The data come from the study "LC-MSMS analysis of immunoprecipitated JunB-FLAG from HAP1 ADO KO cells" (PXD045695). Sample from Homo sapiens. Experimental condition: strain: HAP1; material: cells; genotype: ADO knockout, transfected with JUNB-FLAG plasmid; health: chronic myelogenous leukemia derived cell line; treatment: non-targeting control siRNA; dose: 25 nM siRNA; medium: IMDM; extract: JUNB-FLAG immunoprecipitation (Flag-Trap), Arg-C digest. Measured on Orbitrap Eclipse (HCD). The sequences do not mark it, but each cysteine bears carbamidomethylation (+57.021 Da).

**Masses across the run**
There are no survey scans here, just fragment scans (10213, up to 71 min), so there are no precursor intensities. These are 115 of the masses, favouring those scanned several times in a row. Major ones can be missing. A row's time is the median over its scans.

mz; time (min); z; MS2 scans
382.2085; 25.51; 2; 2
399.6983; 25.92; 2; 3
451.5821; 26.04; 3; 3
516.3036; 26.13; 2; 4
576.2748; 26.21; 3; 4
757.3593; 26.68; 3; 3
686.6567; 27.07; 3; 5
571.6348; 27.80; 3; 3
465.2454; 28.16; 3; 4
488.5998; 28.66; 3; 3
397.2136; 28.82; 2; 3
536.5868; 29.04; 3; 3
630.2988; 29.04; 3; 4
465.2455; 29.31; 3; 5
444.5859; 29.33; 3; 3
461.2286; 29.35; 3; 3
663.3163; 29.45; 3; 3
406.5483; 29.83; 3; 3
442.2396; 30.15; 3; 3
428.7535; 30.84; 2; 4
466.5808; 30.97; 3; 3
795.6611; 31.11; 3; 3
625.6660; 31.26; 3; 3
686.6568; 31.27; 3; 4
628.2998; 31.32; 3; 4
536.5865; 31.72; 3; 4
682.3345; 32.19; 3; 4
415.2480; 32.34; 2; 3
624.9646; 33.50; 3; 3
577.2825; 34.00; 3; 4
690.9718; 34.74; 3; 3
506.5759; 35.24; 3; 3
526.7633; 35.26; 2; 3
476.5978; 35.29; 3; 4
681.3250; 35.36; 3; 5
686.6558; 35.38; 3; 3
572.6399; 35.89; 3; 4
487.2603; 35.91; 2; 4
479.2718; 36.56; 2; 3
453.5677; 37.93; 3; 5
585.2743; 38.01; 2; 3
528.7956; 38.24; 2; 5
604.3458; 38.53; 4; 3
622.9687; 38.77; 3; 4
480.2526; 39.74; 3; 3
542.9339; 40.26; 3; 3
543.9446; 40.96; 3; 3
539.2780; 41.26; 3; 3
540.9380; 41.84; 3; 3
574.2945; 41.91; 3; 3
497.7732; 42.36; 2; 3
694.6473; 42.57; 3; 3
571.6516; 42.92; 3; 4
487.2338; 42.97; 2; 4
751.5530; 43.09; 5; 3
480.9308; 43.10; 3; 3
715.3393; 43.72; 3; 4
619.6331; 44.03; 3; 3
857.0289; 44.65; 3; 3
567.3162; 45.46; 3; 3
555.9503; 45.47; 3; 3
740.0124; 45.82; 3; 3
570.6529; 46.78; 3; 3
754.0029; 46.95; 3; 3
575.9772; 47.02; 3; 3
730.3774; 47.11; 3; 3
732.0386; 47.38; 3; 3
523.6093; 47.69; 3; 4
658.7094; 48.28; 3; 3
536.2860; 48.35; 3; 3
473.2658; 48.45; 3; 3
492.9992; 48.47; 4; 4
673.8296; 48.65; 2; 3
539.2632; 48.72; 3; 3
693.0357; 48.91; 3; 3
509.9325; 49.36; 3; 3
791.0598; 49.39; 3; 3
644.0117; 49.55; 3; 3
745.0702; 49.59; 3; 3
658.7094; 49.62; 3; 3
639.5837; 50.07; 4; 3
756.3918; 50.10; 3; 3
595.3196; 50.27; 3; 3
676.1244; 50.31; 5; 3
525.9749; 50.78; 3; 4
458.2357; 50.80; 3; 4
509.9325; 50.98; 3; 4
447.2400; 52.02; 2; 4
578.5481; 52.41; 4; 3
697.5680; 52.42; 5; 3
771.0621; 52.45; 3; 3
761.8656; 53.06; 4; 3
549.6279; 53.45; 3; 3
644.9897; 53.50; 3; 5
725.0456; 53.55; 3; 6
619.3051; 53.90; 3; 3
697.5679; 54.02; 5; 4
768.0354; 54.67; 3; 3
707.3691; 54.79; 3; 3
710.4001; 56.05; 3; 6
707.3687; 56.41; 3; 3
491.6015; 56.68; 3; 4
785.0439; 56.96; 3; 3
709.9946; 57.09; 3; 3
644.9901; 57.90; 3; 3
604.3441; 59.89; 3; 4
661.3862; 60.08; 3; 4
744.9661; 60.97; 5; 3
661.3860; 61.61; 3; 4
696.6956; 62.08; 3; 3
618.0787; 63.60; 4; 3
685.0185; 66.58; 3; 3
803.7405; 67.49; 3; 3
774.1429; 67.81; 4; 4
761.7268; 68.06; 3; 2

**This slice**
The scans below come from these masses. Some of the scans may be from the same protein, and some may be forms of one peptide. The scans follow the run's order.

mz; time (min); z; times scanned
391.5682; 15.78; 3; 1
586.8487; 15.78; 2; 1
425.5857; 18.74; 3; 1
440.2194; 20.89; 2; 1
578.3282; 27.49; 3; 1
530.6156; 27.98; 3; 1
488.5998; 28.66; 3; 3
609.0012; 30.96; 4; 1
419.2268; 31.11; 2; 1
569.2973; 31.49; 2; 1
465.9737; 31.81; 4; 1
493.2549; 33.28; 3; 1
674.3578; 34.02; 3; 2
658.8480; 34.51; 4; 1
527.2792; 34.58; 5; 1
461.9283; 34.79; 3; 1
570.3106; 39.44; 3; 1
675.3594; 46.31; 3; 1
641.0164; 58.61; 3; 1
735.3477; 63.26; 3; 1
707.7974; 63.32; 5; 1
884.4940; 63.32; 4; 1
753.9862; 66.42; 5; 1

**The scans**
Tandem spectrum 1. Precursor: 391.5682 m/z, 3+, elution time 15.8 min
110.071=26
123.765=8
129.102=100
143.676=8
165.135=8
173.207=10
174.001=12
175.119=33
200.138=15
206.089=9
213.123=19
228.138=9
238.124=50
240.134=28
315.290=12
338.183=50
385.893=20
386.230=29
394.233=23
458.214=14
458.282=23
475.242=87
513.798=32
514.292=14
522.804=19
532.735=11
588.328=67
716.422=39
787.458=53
Rank 1: KEKAKIHYR
Confidence: high
From: Large ribosomal subunit protein uL13 (RPL13A, P40429)
Fragment ions: 110.071 (imm. H), 175.119 (y1), 200.138 (KA internal), 238.124 (y3++), 240.134 (b2-H2O), 338.183 (y2), 385.893 (prec-NH3+++), 394.233 (y6++), 458.214 (y3-NH3), 458.282 (y7++), 475.242 (y3), 513.798 (y8-H2O++), 514.292 (y8-NH3++), 522.804 (y8++), 588.328 (y4), 716.422 (y5), 787.458 (y6)

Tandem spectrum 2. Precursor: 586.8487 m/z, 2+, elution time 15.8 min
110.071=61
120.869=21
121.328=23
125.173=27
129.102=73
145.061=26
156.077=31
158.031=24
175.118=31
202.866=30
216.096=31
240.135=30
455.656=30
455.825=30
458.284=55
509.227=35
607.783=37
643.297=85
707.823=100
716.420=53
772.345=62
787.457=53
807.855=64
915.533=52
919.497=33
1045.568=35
The same neutral mass as scan 1, at another charge and at about the same time. Recurring here: scan 1's y1, y5, y6 and y7++.
Rank 1: KEKAKIHYR
Confidence: high
From: Large ribosomal subunit protein uL13 (RPL13A, P40429)
Fragment ions: 110.071 (imm. H), 175.118 (y1), 240.135 (b2-H2O), 458.284 (y7++), 716.420 (y5), 787.457 (y6)

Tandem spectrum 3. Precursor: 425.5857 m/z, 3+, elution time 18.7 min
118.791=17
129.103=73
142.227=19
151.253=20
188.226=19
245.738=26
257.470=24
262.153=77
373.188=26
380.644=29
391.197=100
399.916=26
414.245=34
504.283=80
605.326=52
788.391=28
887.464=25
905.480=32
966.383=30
Rank 1: KIKVSNTLESR
Confidence: high
From: V-type proton ATPase subunit E 1 (ATP6V1E1, P36543)
Fragment ions: 262.153 (y2), 373.188 (y3-H2O), 391.197 (y3), 504.283 (y4), 605.326 (y5), 788.391 (y7-H2O), 887.464 (y8-H2O), 905.480 (y8)

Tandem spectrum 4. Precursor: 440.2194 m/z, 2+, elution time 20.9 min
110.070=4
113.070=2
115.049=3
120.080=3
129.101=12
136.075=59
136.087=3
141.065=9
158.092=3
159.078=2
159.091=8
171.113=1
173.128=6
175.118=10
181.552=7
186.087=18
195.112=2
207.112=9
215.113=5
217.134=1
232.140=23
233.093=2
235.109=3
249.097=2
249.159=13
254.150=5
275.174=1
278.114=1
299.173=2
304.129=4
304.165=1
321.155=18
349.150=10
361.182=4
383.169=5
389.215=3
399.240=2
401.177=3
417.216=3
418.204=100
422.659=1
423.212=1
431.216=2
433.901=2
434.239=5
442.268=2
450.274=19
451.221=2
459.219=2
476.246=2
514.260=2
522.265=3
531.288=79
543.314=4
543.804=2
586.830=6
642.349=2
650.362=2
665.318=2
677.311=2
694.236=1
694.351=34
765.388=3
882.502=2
Rank 1: GGAYIGEGR
Confidence: high
From: Lysyl oxidase homolog 2 (LOXL2, Q9Y4K0)
Fragment ions: 115.049 (b2), 136.075 (imm. Y), 158.092 (a3), 171.113 (IG internal), 175.118 (y1), 186.087 (b3), 207.112 (AY-CO internal), 215.113 (y2-NH3), 232.140 (y2), 235.109 (AY internal), 321.155 (a4), 349.150 (b4), 361.182 (y3), 401.177 (y4-NH3), 418.204 (y4), 431.216 (prec-H2O++), 514.260 (y5-NH3), 531.288 (y5), 694.351 (y6), 765.388 (y7)

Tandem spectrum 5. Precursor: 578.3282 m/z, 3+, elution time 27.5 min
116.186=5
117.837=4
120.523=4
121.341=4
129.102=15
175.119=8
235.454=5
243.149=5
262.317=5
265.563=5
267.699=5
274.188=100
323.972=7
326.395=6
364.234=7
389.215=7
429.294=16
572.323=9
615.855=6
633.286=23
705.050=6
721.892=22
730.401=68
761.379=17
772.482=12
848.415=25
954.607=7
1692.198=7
Rank 1: IRKLFNLSKEDDVR
Confidence: high
From: Small ribosomal subunit protein eS6 (RPS6, P62753)
Fragment ions: 175.119 (y1), 274.188 (y2), 389.215 (y3), 572.323 (prec-H2O+++), 633.286 (y5), 721.892 (b12-NH3++), 730.401 (b12++), 761.379 (y6), 772.482 (b6), 848.415 (y7)

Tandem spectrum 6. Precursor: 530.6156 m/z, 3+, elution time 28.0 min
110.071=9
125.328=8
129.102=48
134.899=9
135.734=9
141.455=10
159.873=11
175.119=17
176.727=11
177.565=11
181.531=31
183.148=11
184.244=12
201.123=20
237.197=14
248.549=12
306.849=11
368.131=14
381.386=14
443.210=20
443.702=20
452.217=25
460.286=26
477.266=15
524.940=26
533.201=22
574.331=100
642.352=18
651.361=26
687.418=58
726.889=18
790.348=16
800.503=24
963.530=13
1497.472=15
Rank 1: CKEDEKLINATLR
Confidence: high
From: Myotubularin-related protein 9 (MTMR9, Q96QG7)
Fragment ions: 175.119 (y1), 443.210 (b7-H2O++), 443.702 (b7-NH3++), 452.217 (b7++), 460.286 (y4), 524.940 (prec-NH3+++), 533.201 (b4), 574.331 (y5), 642.352 (y11-H2O++), 651.361 (y11++), 687.418 (y6), 790.348 (b6), 800.503 (y7)

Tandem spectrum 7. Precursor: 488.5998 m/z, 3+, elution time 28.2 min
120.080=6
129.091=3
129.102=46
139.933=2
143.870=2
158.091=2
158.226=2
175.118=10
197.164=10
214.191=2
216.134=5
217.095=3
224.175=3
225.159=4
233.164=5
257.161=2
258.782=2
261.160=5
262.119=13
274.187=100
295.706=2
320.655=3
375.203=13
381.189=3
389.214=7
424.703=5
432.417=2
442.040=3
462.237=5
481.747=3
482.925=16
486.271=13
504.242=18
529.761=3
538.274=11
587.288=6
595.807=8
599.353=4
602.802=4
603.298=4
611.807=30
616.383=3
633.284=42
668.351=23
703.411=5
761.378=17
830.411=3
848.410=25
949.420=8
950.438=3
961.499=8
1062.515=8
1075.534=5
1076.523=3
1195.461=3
Compared with scan 5, this peptide measures about 269.19 Da lighter. The peaks in common include scan 5's y1, y2, y3, y5, y6 and y7. Moved by the same mass, divided by the ion's charge: scan 5's b12++ to 595.807 (b10++ here).
Rank 1: KLFNLSKEDDVR
Confidence: high
From: Small ribosomal subunit protein eS6 (RPS6, P62753)
Fragment ions: 120.080 (imm. F), 158.091 (y1-NH3), 175.118 (y1), 214.191 (a2), 216.134 (SK internal), 224.175 (b2-H2O), 225.159 (b2-NH3), 233.164 (LF-CO internal), 257.161 (y2-NH3), 261.160 (LF internal), 262.119 (FN internal), 274.187 (y2), 375.203 (LFN internal), 381.189 (y6++), 389.214 (y3), 424.703 (y7++), 462.237 (FNLS internal), 482.925 (prec-NH3+++), 486.271 (b4-NH3), 504.242 (y4), 529.761 (y9-NH3++), 538.274 (y9++), 587.288 (b10-NH3++), 595.807 (b10++), 599.353 (b5-NH3), 602.802 (y10-H2O++), 603.298 (y10-NH3++), 611.807 (y10++), 616.383 (b5), 633.284 (y5), 668.351 (y11++), 703.411 (b6), 761.378 (y6), 830.411 (y7-H2O), 848.410 (y7), 961.499 (y8), 1075.534 (y9)

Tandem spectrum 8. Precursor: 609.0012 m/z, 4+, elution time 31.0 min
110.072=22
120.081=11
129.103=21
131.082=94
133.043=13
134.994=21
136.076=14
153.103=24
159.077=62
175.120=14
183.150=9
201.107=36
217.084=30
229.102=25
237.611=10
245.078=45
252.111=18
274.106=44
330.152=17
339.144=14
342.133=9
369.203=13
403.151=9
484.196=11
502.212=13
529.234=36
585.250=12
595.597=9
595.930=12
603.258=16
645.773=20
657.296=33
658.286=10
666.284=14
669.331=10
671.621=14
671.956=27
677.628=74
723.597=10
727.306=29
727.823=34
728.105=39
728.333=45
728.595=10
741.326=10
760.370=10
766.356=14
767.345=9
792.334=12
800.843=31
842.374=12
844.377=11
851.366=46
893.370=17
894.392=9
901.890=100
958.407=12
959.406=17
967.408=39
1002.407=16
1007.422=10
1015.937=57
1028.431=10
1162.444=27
Rank 1: SADEPMTTFYKCCNAQCGHR
Confidence: high
From: DNA-directed RNA polymerase III subunit RPC10 (POLR3K, Q9Y2Y1)
Fragment ions: 110.072 (imm. H), 120.081 (imm. F), 131.082 (a2), 133.043 (imm. C(cam)), 136.076 (imm. Y), 159.077 (b2), 175.120 (y1), 201.107 (PM-CO internal), 217.084 (DE-CO internal), 229.102 (PM internal), 245.078 (DE internal), 274.106 (b3), 330.152 (PMT internal), 342.133 (DEP internal), 369.203 (y3), 403.151 (b4), 529.234 (y4), 645.773 (y10++), 657.296 (y5), 677.628 (y16+++), 727.306 (y11++), 728.333 (y6), 792.334 (y12-NH3++), 800.843 (y12++), 842.374 (y7), 851.366 (y13++), 893.370 (y14-NH3++), 901.890 (y14++), 958.407 (y15-H2O++), 967.408 (y15++), 1002.407 (y8), 1007.422 (y16-NH3++), 1015.937 (y16++), 1162.444 (y9)

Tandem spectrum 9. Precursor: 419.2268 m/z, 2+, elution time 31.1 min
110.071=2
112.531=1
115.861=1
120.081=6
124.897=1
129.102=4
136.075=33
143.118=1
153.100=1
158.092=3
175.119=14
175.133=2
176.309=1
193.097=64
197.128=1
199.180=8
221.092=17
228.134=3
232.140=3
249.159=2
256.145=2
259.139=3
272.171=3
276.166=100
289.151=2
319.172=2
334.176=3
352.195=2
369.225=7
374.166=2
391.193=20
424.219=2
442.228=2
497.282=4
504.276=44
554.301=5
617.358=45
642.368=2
Rank 1: GYIIDTR
Confidence: high
From: Myotubularin-related protein 9 (MTMR9, Q96QG7)
Fragment ions: 136.075 (imm. Y), 158.092 (y1-NH3), 175.119 (y1), 193.097 (a2), 221.092 (b2), 259.139 (y2-NH3), 276.166 (y2), 334.176 (b3), 374.166 (y3-NH3), 391.193 (y3), 504.276 (y4), 617.358 (y5)

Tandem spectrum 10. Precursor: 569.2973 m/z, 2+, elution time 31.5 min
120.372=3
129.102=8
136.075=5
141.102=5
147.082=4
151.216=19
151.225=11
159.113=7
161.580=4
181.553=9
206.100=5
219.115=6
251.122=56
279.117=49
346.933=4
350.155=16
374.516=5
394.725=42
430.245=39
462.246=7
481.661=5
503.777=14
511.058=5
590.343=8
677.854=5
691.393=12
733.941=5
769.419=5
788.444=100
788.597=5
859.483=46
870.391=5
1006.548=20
Rank 1: MFAPTKTWR
Confidence: high
From: Large ribosomal subunit protein uL4 (RPL4, P36578)
Fragment ions: 219.115 (FA internal), 251.122 (a2), 279.117 (b2), 350.155 (b3), 394.725 (y6++), 430.245 (y7++), 462.246 (y3), 503.777 (y8++), 590.343 (y4), 691.393 (y5), 788.444 (y6), 859.483 (y7), 1006.548 (y8)

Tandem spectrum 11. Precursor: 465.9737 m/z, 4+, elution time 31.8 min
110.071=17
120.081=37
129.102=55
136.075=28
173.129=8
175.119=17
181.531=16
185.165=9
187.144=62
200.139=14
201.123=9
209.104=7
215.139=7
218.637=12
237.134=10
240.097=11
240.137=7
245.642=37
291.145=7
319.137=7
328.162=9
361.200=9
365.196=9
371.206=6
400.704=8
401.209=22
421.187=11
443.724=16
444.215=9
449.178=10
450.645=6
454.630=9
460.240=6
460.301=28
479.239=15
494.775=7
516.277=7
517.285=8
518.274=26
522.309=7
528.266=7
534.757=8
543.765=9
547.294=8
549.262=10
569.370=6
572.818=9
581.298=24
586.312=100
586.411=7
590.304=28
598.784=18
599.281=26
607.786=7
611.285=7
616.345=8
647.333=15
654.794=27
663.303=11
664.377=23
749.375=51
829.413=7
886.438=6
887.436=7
Rank 1: AKGGGFEQEAHYPQWR
Confidence: high
From: Myotubularin-related protein 9 (MTMR9, Q96QG7)
Fragment ions: 110.071 (imm. H), 120.081 (b3-H2O++), 136.075 (imm. Y), 175.119 (y1), 200.139 (b2), 209.104 (AH internal), 240.137 (b3-NH3), 361.200 (y2), 371.206 (b5), 443.724 (y6++), 479.239 (y7++), 518.274 (b6), 534.757 (y8-H2O++), 543.765 (y8++), 586.312 (y4), 598.784 (y9-H2O++), 599.281 (y9-NH3++), 607.786 (y9++), 663.303 (y10-H2O++), 749.375 (y5), 886.438 (y6), 887.436 (y6 13C)

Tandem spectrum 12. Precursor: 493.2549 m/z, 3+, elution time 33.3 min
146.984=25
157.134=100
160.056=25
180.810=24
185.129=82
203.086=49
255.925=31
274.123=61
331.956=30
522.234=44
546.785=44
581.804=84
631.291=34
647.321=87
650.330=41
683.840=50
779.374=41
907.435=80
Rank 1: LAMAALQEKESMR
Confidence: high
From: TRIO and F-actin-binding protein (TRIOBP, Q9H2D6)
Fragment ions: 157.134 (a2), 185.129 (b2), 203.086 (AM internal), 274.123 (AMA internal), 522.234 (y4), 581.804 (y10++), 647.321 (y11++), 650.330 (y5), 779.374 (y6), 907.435 (y7)

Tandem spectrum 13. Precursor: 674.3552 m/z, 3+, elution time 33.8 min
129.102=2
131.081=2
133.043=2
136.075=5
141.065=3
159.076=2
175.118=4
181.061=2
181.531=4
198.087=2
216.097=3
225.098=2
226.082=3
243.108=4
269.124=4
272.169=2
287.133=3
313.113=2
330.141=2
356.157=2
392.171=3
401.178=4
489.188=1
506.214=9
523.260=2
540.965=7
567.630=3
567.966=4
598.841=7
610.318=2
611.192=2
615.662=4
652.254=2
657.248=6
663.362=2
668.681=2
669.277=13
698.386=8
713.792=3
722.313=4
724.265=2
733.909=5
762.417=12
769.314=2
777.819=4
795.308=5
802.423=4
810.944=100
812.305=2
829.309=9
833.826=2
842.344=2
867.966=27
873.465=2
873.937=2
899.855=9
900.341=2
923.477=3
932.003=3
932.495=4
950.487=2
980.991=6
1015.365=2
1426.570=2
Rank 1: ASQNPGAAQPRDVALLQER
Confidence: fairly high
From: Melanoma-associated antigen D1 (MAGED1, Q9Y5V3)
Fragment ions: 131.081 (a2), 141.065 (b2-H2O), 159.076 (b2), 175.118 (y1), 198.087 (SQ-H2O internal), 216.097 (SQ internal), 243.108 (QN internal), 269.124 (b3-H2O), 287.133 (b3), 330.141 (SQN internal), 401.178 (b4), 598.841 (y10++), 668.681 (prec-NH3+++), 698.386 (y12++), 733.909 (y13++), 762.417 (y14++), 802.423 (y15-NH3++), 810.944 (y15++), 867.966 (y16++), 923.477 (y17-NH3++), 932.003 (y17++)

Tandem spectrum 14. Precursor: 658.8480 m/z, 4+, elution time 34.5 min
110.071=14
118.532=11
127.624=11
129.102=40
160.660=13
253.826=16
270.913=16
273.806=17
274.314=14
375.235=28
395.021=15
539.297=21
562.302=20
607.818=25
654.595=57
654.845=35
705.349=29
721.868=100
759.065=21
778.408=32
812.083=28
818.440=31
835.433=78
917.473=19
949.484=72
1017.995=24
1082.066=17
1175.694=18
Rank 1: KAASLKSNYNLPMHKMINTDLSR
Confidence: fairly high
From: Large ribosomal subunit protein uL4 (RPL4, P36578)
Fragment ions: 110.071 (imm. H), 375.235 (y3), 539.297 (b10++), 607.818 (y10++), 654.595 (prec-NH3++++), 654.845 (prec-NH3++++ 13C), 705.349 (y6), 721.868 (y12++), 759.065 (y19+++), 778.408 (b14++), 818.440 (y7), 835.433 (y14++), 949.484 (y8)

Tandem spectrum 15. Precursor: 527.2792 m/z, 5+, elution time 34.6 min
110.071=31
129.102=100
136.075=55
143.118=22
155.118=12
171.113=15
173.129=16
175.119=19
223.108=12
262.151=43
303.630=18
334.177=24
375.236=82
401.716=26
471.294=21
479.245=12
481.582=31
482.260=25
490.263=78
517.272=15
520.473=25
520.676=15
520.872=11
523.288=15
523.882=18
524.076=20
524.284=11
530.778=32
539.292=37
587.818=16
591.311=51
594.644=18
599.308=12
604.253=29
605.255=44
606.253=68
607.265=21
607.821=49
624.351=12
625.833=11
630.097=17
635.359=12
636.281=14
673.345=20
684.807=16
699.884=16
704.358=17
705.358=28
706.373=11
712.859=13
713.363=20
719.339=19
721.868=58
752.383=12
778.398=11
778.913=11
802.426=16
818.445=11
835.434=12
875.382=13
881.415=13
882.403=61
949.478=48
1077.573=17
Same neutral mass as scan 14, in a different charge state and at about the same time. Recurring here: scan 14's b10++, y3, y6, y7, y8, y10++, y12++ and y14++.
Rank 1: KAASLKSNYNLPMHKMINTDLSR
Confidence: high
From: Large ribosomal subunit protein uL4 (RPL4, P36578)
Fragment ions: 110.071 (imm. H), 136.075 (imm. Y), 175.119 (y1), 262.151 (y2), 375.236 (y3), 471.294 (b5), 479.245 (LPMH internal), 481.582 (y12+++), 490.263 (y4), 523.882 (prec-NH3^5), 530.778 (b10-NH3++), 539.292 (b10++), 591.311 (y5), 599.308 (y10-NH3++), 607.821 (y10++), 635.359 (b12-H2O++), 673.345 (y11++), 705.358 (y6), 712.859 (y12-H2O++), 713.363 (y12-NH3++), 721.868 (y12++), 818.445 (y7), 835.434 (y14++), 949.478 (y8), 1077.573 (b10)

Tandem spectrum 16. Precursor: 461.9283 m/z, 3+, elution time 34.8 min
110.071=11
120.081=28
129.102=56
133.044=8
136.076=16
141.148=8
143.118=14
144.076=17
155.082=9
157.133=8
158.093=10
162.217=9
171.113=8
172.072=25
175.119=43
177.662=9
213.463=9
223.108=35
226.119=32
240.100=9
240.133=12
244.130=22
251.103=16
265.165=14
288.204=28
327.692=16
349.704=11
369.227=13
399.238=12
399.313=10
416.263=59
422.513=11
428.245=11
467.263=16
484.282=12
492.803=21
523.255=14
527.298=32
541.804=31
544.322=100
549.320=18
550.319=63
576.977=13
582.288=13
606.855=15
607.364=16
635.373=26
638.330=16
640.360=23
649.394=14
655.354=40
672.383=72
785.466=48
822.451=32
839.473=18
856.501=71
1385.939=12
Rank 1: NGLDKALQQQLR
Confidence: high
From: tRNA-dihydrouridine(47) synthase [NAD(P)(+)]-like (DUS3L, Q96G46)
Fragment ions: 143.118 (GL-CO internal), 144.076 (a2), 158.093 (y1-NH3), 171.113 (GL internal), 172.072 (b2), 175.119 (y1), 244.130 (DK internal), 288.204 (y2), 399.238 (y3-NH3), 416.263 (y3), 484.282 (y8-NH3++), 492.803 (y8++), 527.298 (y4-NH3), 541.804 (y9-NH3++), 544.322 (y4), 550.319 (y9++), 582.288 (b6-NH3), 606.855 (y10++), 635.373 (y11++), 655.354 (y5-NH3), 672.383 (y5), 785.466 (y6), 822.451 (b8-H2O), 839.473 (y7-NH3), 856.501 (y7)

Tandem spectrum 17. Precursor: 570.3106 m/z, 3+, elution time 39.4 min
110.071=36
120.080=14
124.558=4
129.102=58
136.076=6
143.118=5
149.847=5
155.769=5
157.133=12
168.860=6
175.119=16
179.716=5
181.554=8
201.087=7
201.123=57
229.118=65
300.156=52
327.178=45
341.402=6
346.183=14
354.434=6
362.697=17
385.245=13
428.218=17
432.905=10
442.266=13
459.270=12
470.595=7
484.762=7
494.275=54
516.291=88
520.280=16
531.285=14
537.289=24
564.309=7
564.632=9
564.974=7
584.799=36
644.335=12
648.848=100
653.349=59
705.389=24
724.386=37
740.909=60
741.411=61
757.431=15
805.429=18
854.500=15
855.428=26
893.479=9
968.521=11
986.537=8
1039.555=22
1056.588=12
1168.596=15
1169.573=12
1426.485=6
Rank 1: VEAIKEALMAHGLGNR
Confidence: high
From: Delta-aminolevulinic acid dehydratase (ALAD, P13716)
Fragment ions: 110.071 (imm. H), 175.119 (y1), 201.087 (EA internal), 201.123 (a2), 229.118 (b2), 300.156 (b3), 327.178 (y6++), 346.183 (y3), 362.697 (y7++), 428.218 (y8++), 442.266 (EAIK internal), 459.270 (y4), 470.595 (y13+++), 484.762 (y9++), 494.275 (y14+++), 516.291 (y5), 520.280 (y10++), 537.289 (y15+++), 564.309 (prec-H2O+++), 564.632 (prec-NH3+++), 584.799 (y11++), 648.848 (y12++), 653.349 (y6), 705.389 (y13++), 724.386 (y7), 740.909 (y14++), 741.411 (b7), 805.429 (y15++), 854.500 (b8), 855.428 (y8), 968.521 (y9), 1039.555 (y10), 1056.588 (b10), 1168.596 (y11)

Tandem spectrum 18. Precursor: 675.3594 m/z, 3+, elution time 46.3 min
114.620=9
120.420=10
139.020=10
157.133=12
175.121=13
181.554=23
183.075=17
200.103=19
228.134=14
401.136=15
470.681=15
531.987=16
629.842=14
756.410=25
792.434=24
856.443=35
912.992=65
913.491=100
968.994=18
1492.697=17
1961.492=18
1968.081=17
Rank 1: AQLEAWRLQGEAPQSALR
Confidence: low
From: TRIO and F-actin-binding protein (TRIOBP, Q9H2D6), if the peptide is right
Fragment ions: 175.121 (y1), 183.075 (b2-NH3), 200.103 (b2), 756.410 (y13++), 856.443 (y15++), 912.992 (y16++), 913.491 (y16++ 13C)

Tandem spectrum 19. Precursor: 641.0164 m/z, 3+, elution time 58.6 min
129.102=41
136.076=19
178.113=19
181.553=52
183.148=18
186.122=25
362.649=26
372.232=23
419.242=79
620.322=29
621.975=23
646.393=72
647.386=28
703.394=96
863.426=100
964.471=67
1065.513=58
Rank 1: GKLYLAPLTTCGNLPFR
Confidence: high
From: tRNA-dihydrouridine(47) synthase [NAD(P)(+)]-like (DUS3L, Q96G46)
Fragment ions: 136.076 (imm. Y), 186.122 (b2), 372.232 (b7++), 419.242 (y3), 646.393 (b6), 703.394 (y6), 863.426 (y7), 964.471 (y8), 1065.513 (y9)

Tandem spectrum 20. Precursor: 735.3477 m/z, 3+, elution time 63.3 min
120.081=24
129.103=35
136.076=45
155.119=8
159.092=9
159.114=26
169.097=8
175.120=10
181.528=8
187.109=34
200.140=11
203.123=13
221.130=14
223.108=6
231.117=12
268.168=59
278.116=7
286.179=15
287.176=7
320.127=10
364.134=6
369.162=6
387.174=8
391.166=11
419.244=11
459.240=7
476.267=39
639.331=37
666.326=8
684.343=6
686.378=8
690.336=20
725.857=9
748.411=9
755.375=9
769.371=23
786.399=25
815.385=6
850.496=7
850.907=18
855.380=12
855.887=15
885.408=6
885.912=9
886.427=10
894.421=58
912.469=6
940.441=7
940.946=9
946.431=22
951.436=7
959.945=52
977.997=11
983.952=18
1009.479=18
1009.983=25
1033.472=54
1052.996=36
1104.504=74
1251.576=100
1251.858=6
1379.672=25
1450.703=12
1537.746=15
Rank 1: VSVMSYSAKFASCFYGPFR
Confidence: high
From: Delta-aminolevulinic acid dehydratase (ALAD, P13716)
Fragment ions: 120.081 (imm. F), 136.076 (imm. Y), 159.114 (a2), 169.097 (b2-H2O), 175.120 (y1), 187.109 (b2), 200.140 (AK internal), 203.123 (VM-CO internal), 231.117 (VM internal), 268.168 (b3-H2O), 286.179 (b3), 287.176 (SAK internal), 419.244 (y3), 459.240 (y4-NH3), 476.267 (y4), 639.331 (y5), 690.336 (y11++), 725.857 (y12++), 769.371 (y13++), 786.399 (y6), 850.907 (y14++), 855.887 (b15-H2O++), 885.912 (y15-NH3++), 894.421 (y15++), 946.431 (y7), 951.436 (y16-NH3++), 959.945 (y16++), 1009.479 (y17++), 1009.983 (y17++ 13C), 1033.472 (y8), 1052.996 (y18++), 1104.504 (y9), 1251.576 (y10), 1379.672 (y11), 1450.703 (y12), 1537.746 (y13)

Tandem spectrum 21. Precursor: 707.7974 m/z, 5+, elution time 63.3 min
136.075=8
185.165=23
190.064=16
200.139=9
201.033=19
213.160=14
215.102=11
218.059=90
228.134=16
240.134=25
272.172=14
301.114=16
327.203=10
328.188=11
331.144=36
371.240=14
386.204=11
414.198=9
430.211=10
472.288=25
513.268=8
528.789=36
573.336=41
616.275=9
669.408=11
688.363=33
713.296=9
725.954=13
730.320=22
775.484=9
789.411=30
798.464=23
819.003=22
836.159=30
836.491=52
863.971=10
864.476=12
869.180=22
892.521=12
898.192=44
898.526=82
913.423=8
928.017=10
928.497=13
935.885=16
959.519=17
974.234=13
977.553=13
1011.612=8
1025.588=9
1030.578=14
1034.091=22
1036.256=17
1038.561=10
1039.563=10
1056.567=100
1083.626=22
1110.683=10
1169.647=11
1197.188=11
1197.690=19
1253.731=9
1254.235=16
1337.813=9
Rank 1: GCIVDANLSVLNLVIVKKGEKDIPGLTDTTVPR
Confidence: high
From: Small ribosomal subunit protein eS6 (RPS6, P62753)
Fragment ions: 185.165 (IV-CO internal), 190.064 (a2), 213.160 (IV internal), 215.102 (VD internal), 218.059 (b2), 228.134 (y4-NH3++), 272.172 (y2), 301.114 (DAN internal), 327.203 (VLN internal), 328.188 (IVD internal), 331.144 (b3), 371.240 (y3), 386.204 (y7-H2O++), 414.198 (DANL internal), 430.211 (b4), 472.288 (y4), 528.789 (y10++), 573.336 (y5), 616.275 (b6), 688.363 (y6), 713.296 (b7-NH3), 730.320 (b7), 789.411 (y7), 798.464 (y22+++), 836.159 (y23+++), 836.491 (y23+++ 13C), 863.971 (y16++), 864.476 (y16++ 13C), 869.180 (y24+++), 898.192 (y25+++), 898.526 (y25+++ 13C), 928.017 (y17++), 935.885 (y26+++), 959.519 (y9), 977.553 (y18++), 1025.588 (y19-NH3++), 1034.091 (y19++), 1038.561 (y10-H2O), 1039.563 (y10-H2O 13C), 1056.567 (y10), 1083.626 (y20++), 1169.647 (y11), 1197.188 (y22++), 1197.690 (y22++ 13C), 1253.731 (y23++), 1254.235 (y23++ 13C)

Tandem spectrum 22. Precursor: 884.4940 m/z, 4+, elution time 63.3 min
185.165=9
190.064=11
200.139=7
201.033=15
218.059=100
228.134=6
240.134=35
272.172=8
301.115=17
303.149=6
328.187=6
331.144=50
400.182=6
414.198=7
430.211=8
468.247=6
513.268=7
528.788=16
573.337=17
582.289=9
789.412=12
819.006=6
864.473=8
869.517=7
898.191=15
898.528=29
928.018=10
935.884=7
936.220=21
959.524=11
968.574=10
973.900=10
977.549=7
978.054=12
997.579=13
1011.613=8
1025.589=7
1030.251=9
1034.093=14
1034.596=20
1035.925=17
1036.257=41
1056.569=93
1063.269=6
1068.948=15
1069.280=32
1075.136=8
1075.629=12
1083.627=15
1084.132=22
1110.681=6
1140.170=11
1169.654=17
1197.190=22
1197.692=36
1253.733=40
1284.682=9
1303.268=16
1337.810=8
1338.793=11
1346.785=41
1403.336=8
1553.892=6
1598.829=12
Same neutral mass as scan 21, at another charge and at about the same time. Recurring here: that scan's y17++, y18++, y19++, y20++, y22++, y23++, y25+++ and y26+++.
Rank 1: GCIVDANLSVLNLVIVKKGEKDIPGLTDTTVPR
Confidence: high
From: Small ribosomal subunit protein eS6 (RPS6, P62753)
Fragment ions: 190.064 (a2), 218.059 (b2), 228.134 (y4-NH3++), 272.172 (y2), 301.115 (DAN internal), 303.149 (a3), 328.187 (IVD internal), 331.144 (b3), 400.182 (VDAN internal), 414.198 (DANL internal), 430.211 (b4), 528.788 (y10++), 573.337 (y5), 789.412 (y7), 898.191 (y25+++), 898.528 (y25+++ 13C), 928.018 (y17++), 935.884 (y26+++), 936.220 (y26+++ 13C), 959.524 (y9), 973.900 (y27+++), 977.549 (y18++), 978.054 (y18++ 13C), 997.579 (b19++), 1025.589 (y19-NH3++), 1034.093 (y19++), 1034.596 (y19++ 13C), 1035.925 (y29+++), 1036.257 (y29+++ 13C), 1056.569 (y10), 1068.948 (y30+++), 1069.280 (y30+++ 13C), 1083.627 (y20++), 1084.132 (y20++ 13C), 1140.170 (y21++), 1169.654 (y11), 1197.190 (y22++), 1197.692 (y22++ 13C), 1253.733 (y23++), 1284.682 (y12), 1303.268 (y24++), 1346.785 (y25++), 1403.336 (y26++), 1598.829 (y15)

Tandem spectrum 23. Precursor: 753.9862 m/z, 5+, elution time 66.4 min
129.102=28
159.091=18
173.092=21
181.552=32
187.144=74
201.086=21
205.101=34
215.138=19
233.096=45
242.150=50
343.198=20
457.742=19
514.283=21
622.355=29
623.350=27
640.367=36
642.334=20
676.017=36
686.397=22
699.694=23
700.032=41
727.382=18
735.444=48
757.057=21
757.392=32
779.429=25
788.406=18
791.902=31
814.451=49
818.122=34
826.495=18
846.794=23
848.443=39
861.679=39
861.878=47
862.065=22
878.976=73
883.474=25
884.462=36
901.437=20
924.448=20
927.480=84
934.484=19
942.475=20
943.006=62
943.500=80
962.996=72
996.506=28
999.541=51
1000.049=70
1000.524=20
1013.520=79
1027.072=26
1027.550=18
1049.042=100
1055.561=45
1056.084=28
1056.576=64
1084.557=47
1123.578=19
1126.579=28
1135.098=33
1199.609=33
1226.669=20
Rank 1: LQQEKEWLLAEETAATASAIEAMKKAYQEELSR
Confidence: fairly high
From: TRIO and F-actin-binding protein (TRIOBP, Q9H2D6)
Fragment ions: 159.091 (imm. W), 242.150 (b2), 343.198 (ASAI internal), 642.334 (y17+++), 676.017 (y18+++), 699.694 (y19+++), 700.032 (y19+++ 13C), 727.382 (y12++), 757.057 (y21+++), 757.392 (y21+++ 13C), 791.902 (y13++), 848.443 (y14++), 924.448 (y7), 927.480 (y16++), 942.475 (b7), 962.996 (y17++), 1013.520 (y18++), 1049.042 (y19++), 1055.561 (b8), 1084.557 (y20++), 1123.578 (y9), 1126.579 (y21-NH3++), 1199.609 (y22++)

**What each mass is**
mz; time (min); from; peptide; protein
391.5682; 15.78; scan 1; KEKAKIHYR; RPL13A
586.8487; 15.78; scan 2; KEKAKIHYR; RPL13A
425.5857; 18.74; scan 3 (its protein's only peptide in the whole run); KIKVSNTLESR; ATP6V1E1 (rests on one peptide)
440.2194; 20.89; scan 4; GGAYIGEGR; LOXL2
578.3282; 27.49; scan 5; IRKLFNLSKEDDVR; RPS6
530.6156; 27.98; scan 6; CKEDEKLINATLR; MTMR9
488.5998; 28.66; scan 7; KLFNLSKEDDVR; RPS6
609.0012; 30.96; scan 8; SADEPMTTFYKCCNAQCGHR; POLR3K
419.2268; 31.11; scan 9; GYIIDTR; MTMR9
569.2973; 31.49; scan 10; MFAPTKTWR; RPL4
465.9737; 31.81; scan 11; AKGGGFEQEAHYPQWR; MTMR9
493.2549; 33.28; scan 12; LAMAALQEKESMR; TRIOBP
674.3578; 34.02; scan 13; ASQNPGAAQPRDVALLQER; MAGED1
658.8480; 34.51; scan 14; KAASLKSNYNLPMHKMINTDLSR; RPL4
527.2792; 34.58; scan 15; KAASLKSNYNLPMHKMINTDLSR; RPL4
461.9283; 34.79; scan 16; NGLDKALQQQLR; DUS3L
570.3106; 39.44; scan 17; VEAIKEALMAHGLGNR; ALAD
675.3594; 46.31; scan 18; AQLEAWRLQGEAPQSALR (uncertain); TRIOBP, if the peptide is right
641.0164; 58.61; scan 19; GKLYLAPLTTCGNLPFR; DUS3L
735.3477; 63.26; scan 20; VSVMSYSAKFASCFYGPFR; ALAD
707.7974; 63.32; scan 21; GCIVDANLSVLNLVIVKKGEKDIPGLTDTTVPR; RPS6
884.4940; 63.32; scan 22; GCIVDANLSVLNLVIVKKGEKDIPGLTDTTVPR; RPS6
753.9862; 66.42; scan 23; LQQEKEWLLAEETAATASAIEAMKKAYQEELSR; TRIOBP

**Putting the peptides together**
- Scans 5, 7, 21 and 22: 3 peptides of Small ribosomal subunit protein eS6 (RPS6, P62753). These scans cover residues 99-131 and 141-154 of its 249 residues.
- Scans 6, 9 and 11: 3 peptides of Myotubularin-related protein 9 (MTMR9, Q96QG7). These scans cover residues 214-226, 231-237 and 247-262 of its 549 residues.
- Scans 10, 14 and 15: 2 peptides of Large ribosomal subunit protein uL4 (RPL4, P36578). These scans cover residues 101-109 and 269-291 of its 427 residues.
- Scans 12 and 23: 2 peptides of TRIO and F-actin-binding protein (TRIOBP, Q9H2D6). These scans cover residues 2140-2172 and 2348-2360 of its 2365 residues. Scan 18 may belong here too.
- Scans 16 and 19: 2 peptides of tRNA-dihydrouridine(47) synthase [NAD(P)(+)]-like (DUS3L, Q96G46). These scans cover residues 208-219 and 305-321 of its 650 residues.
- Scans 17 and 20: 2 peptides of Delta-aminolevulinic acid dehydratase (ALAD, P13716). These scans cover residues 175-209 of its 330 residues.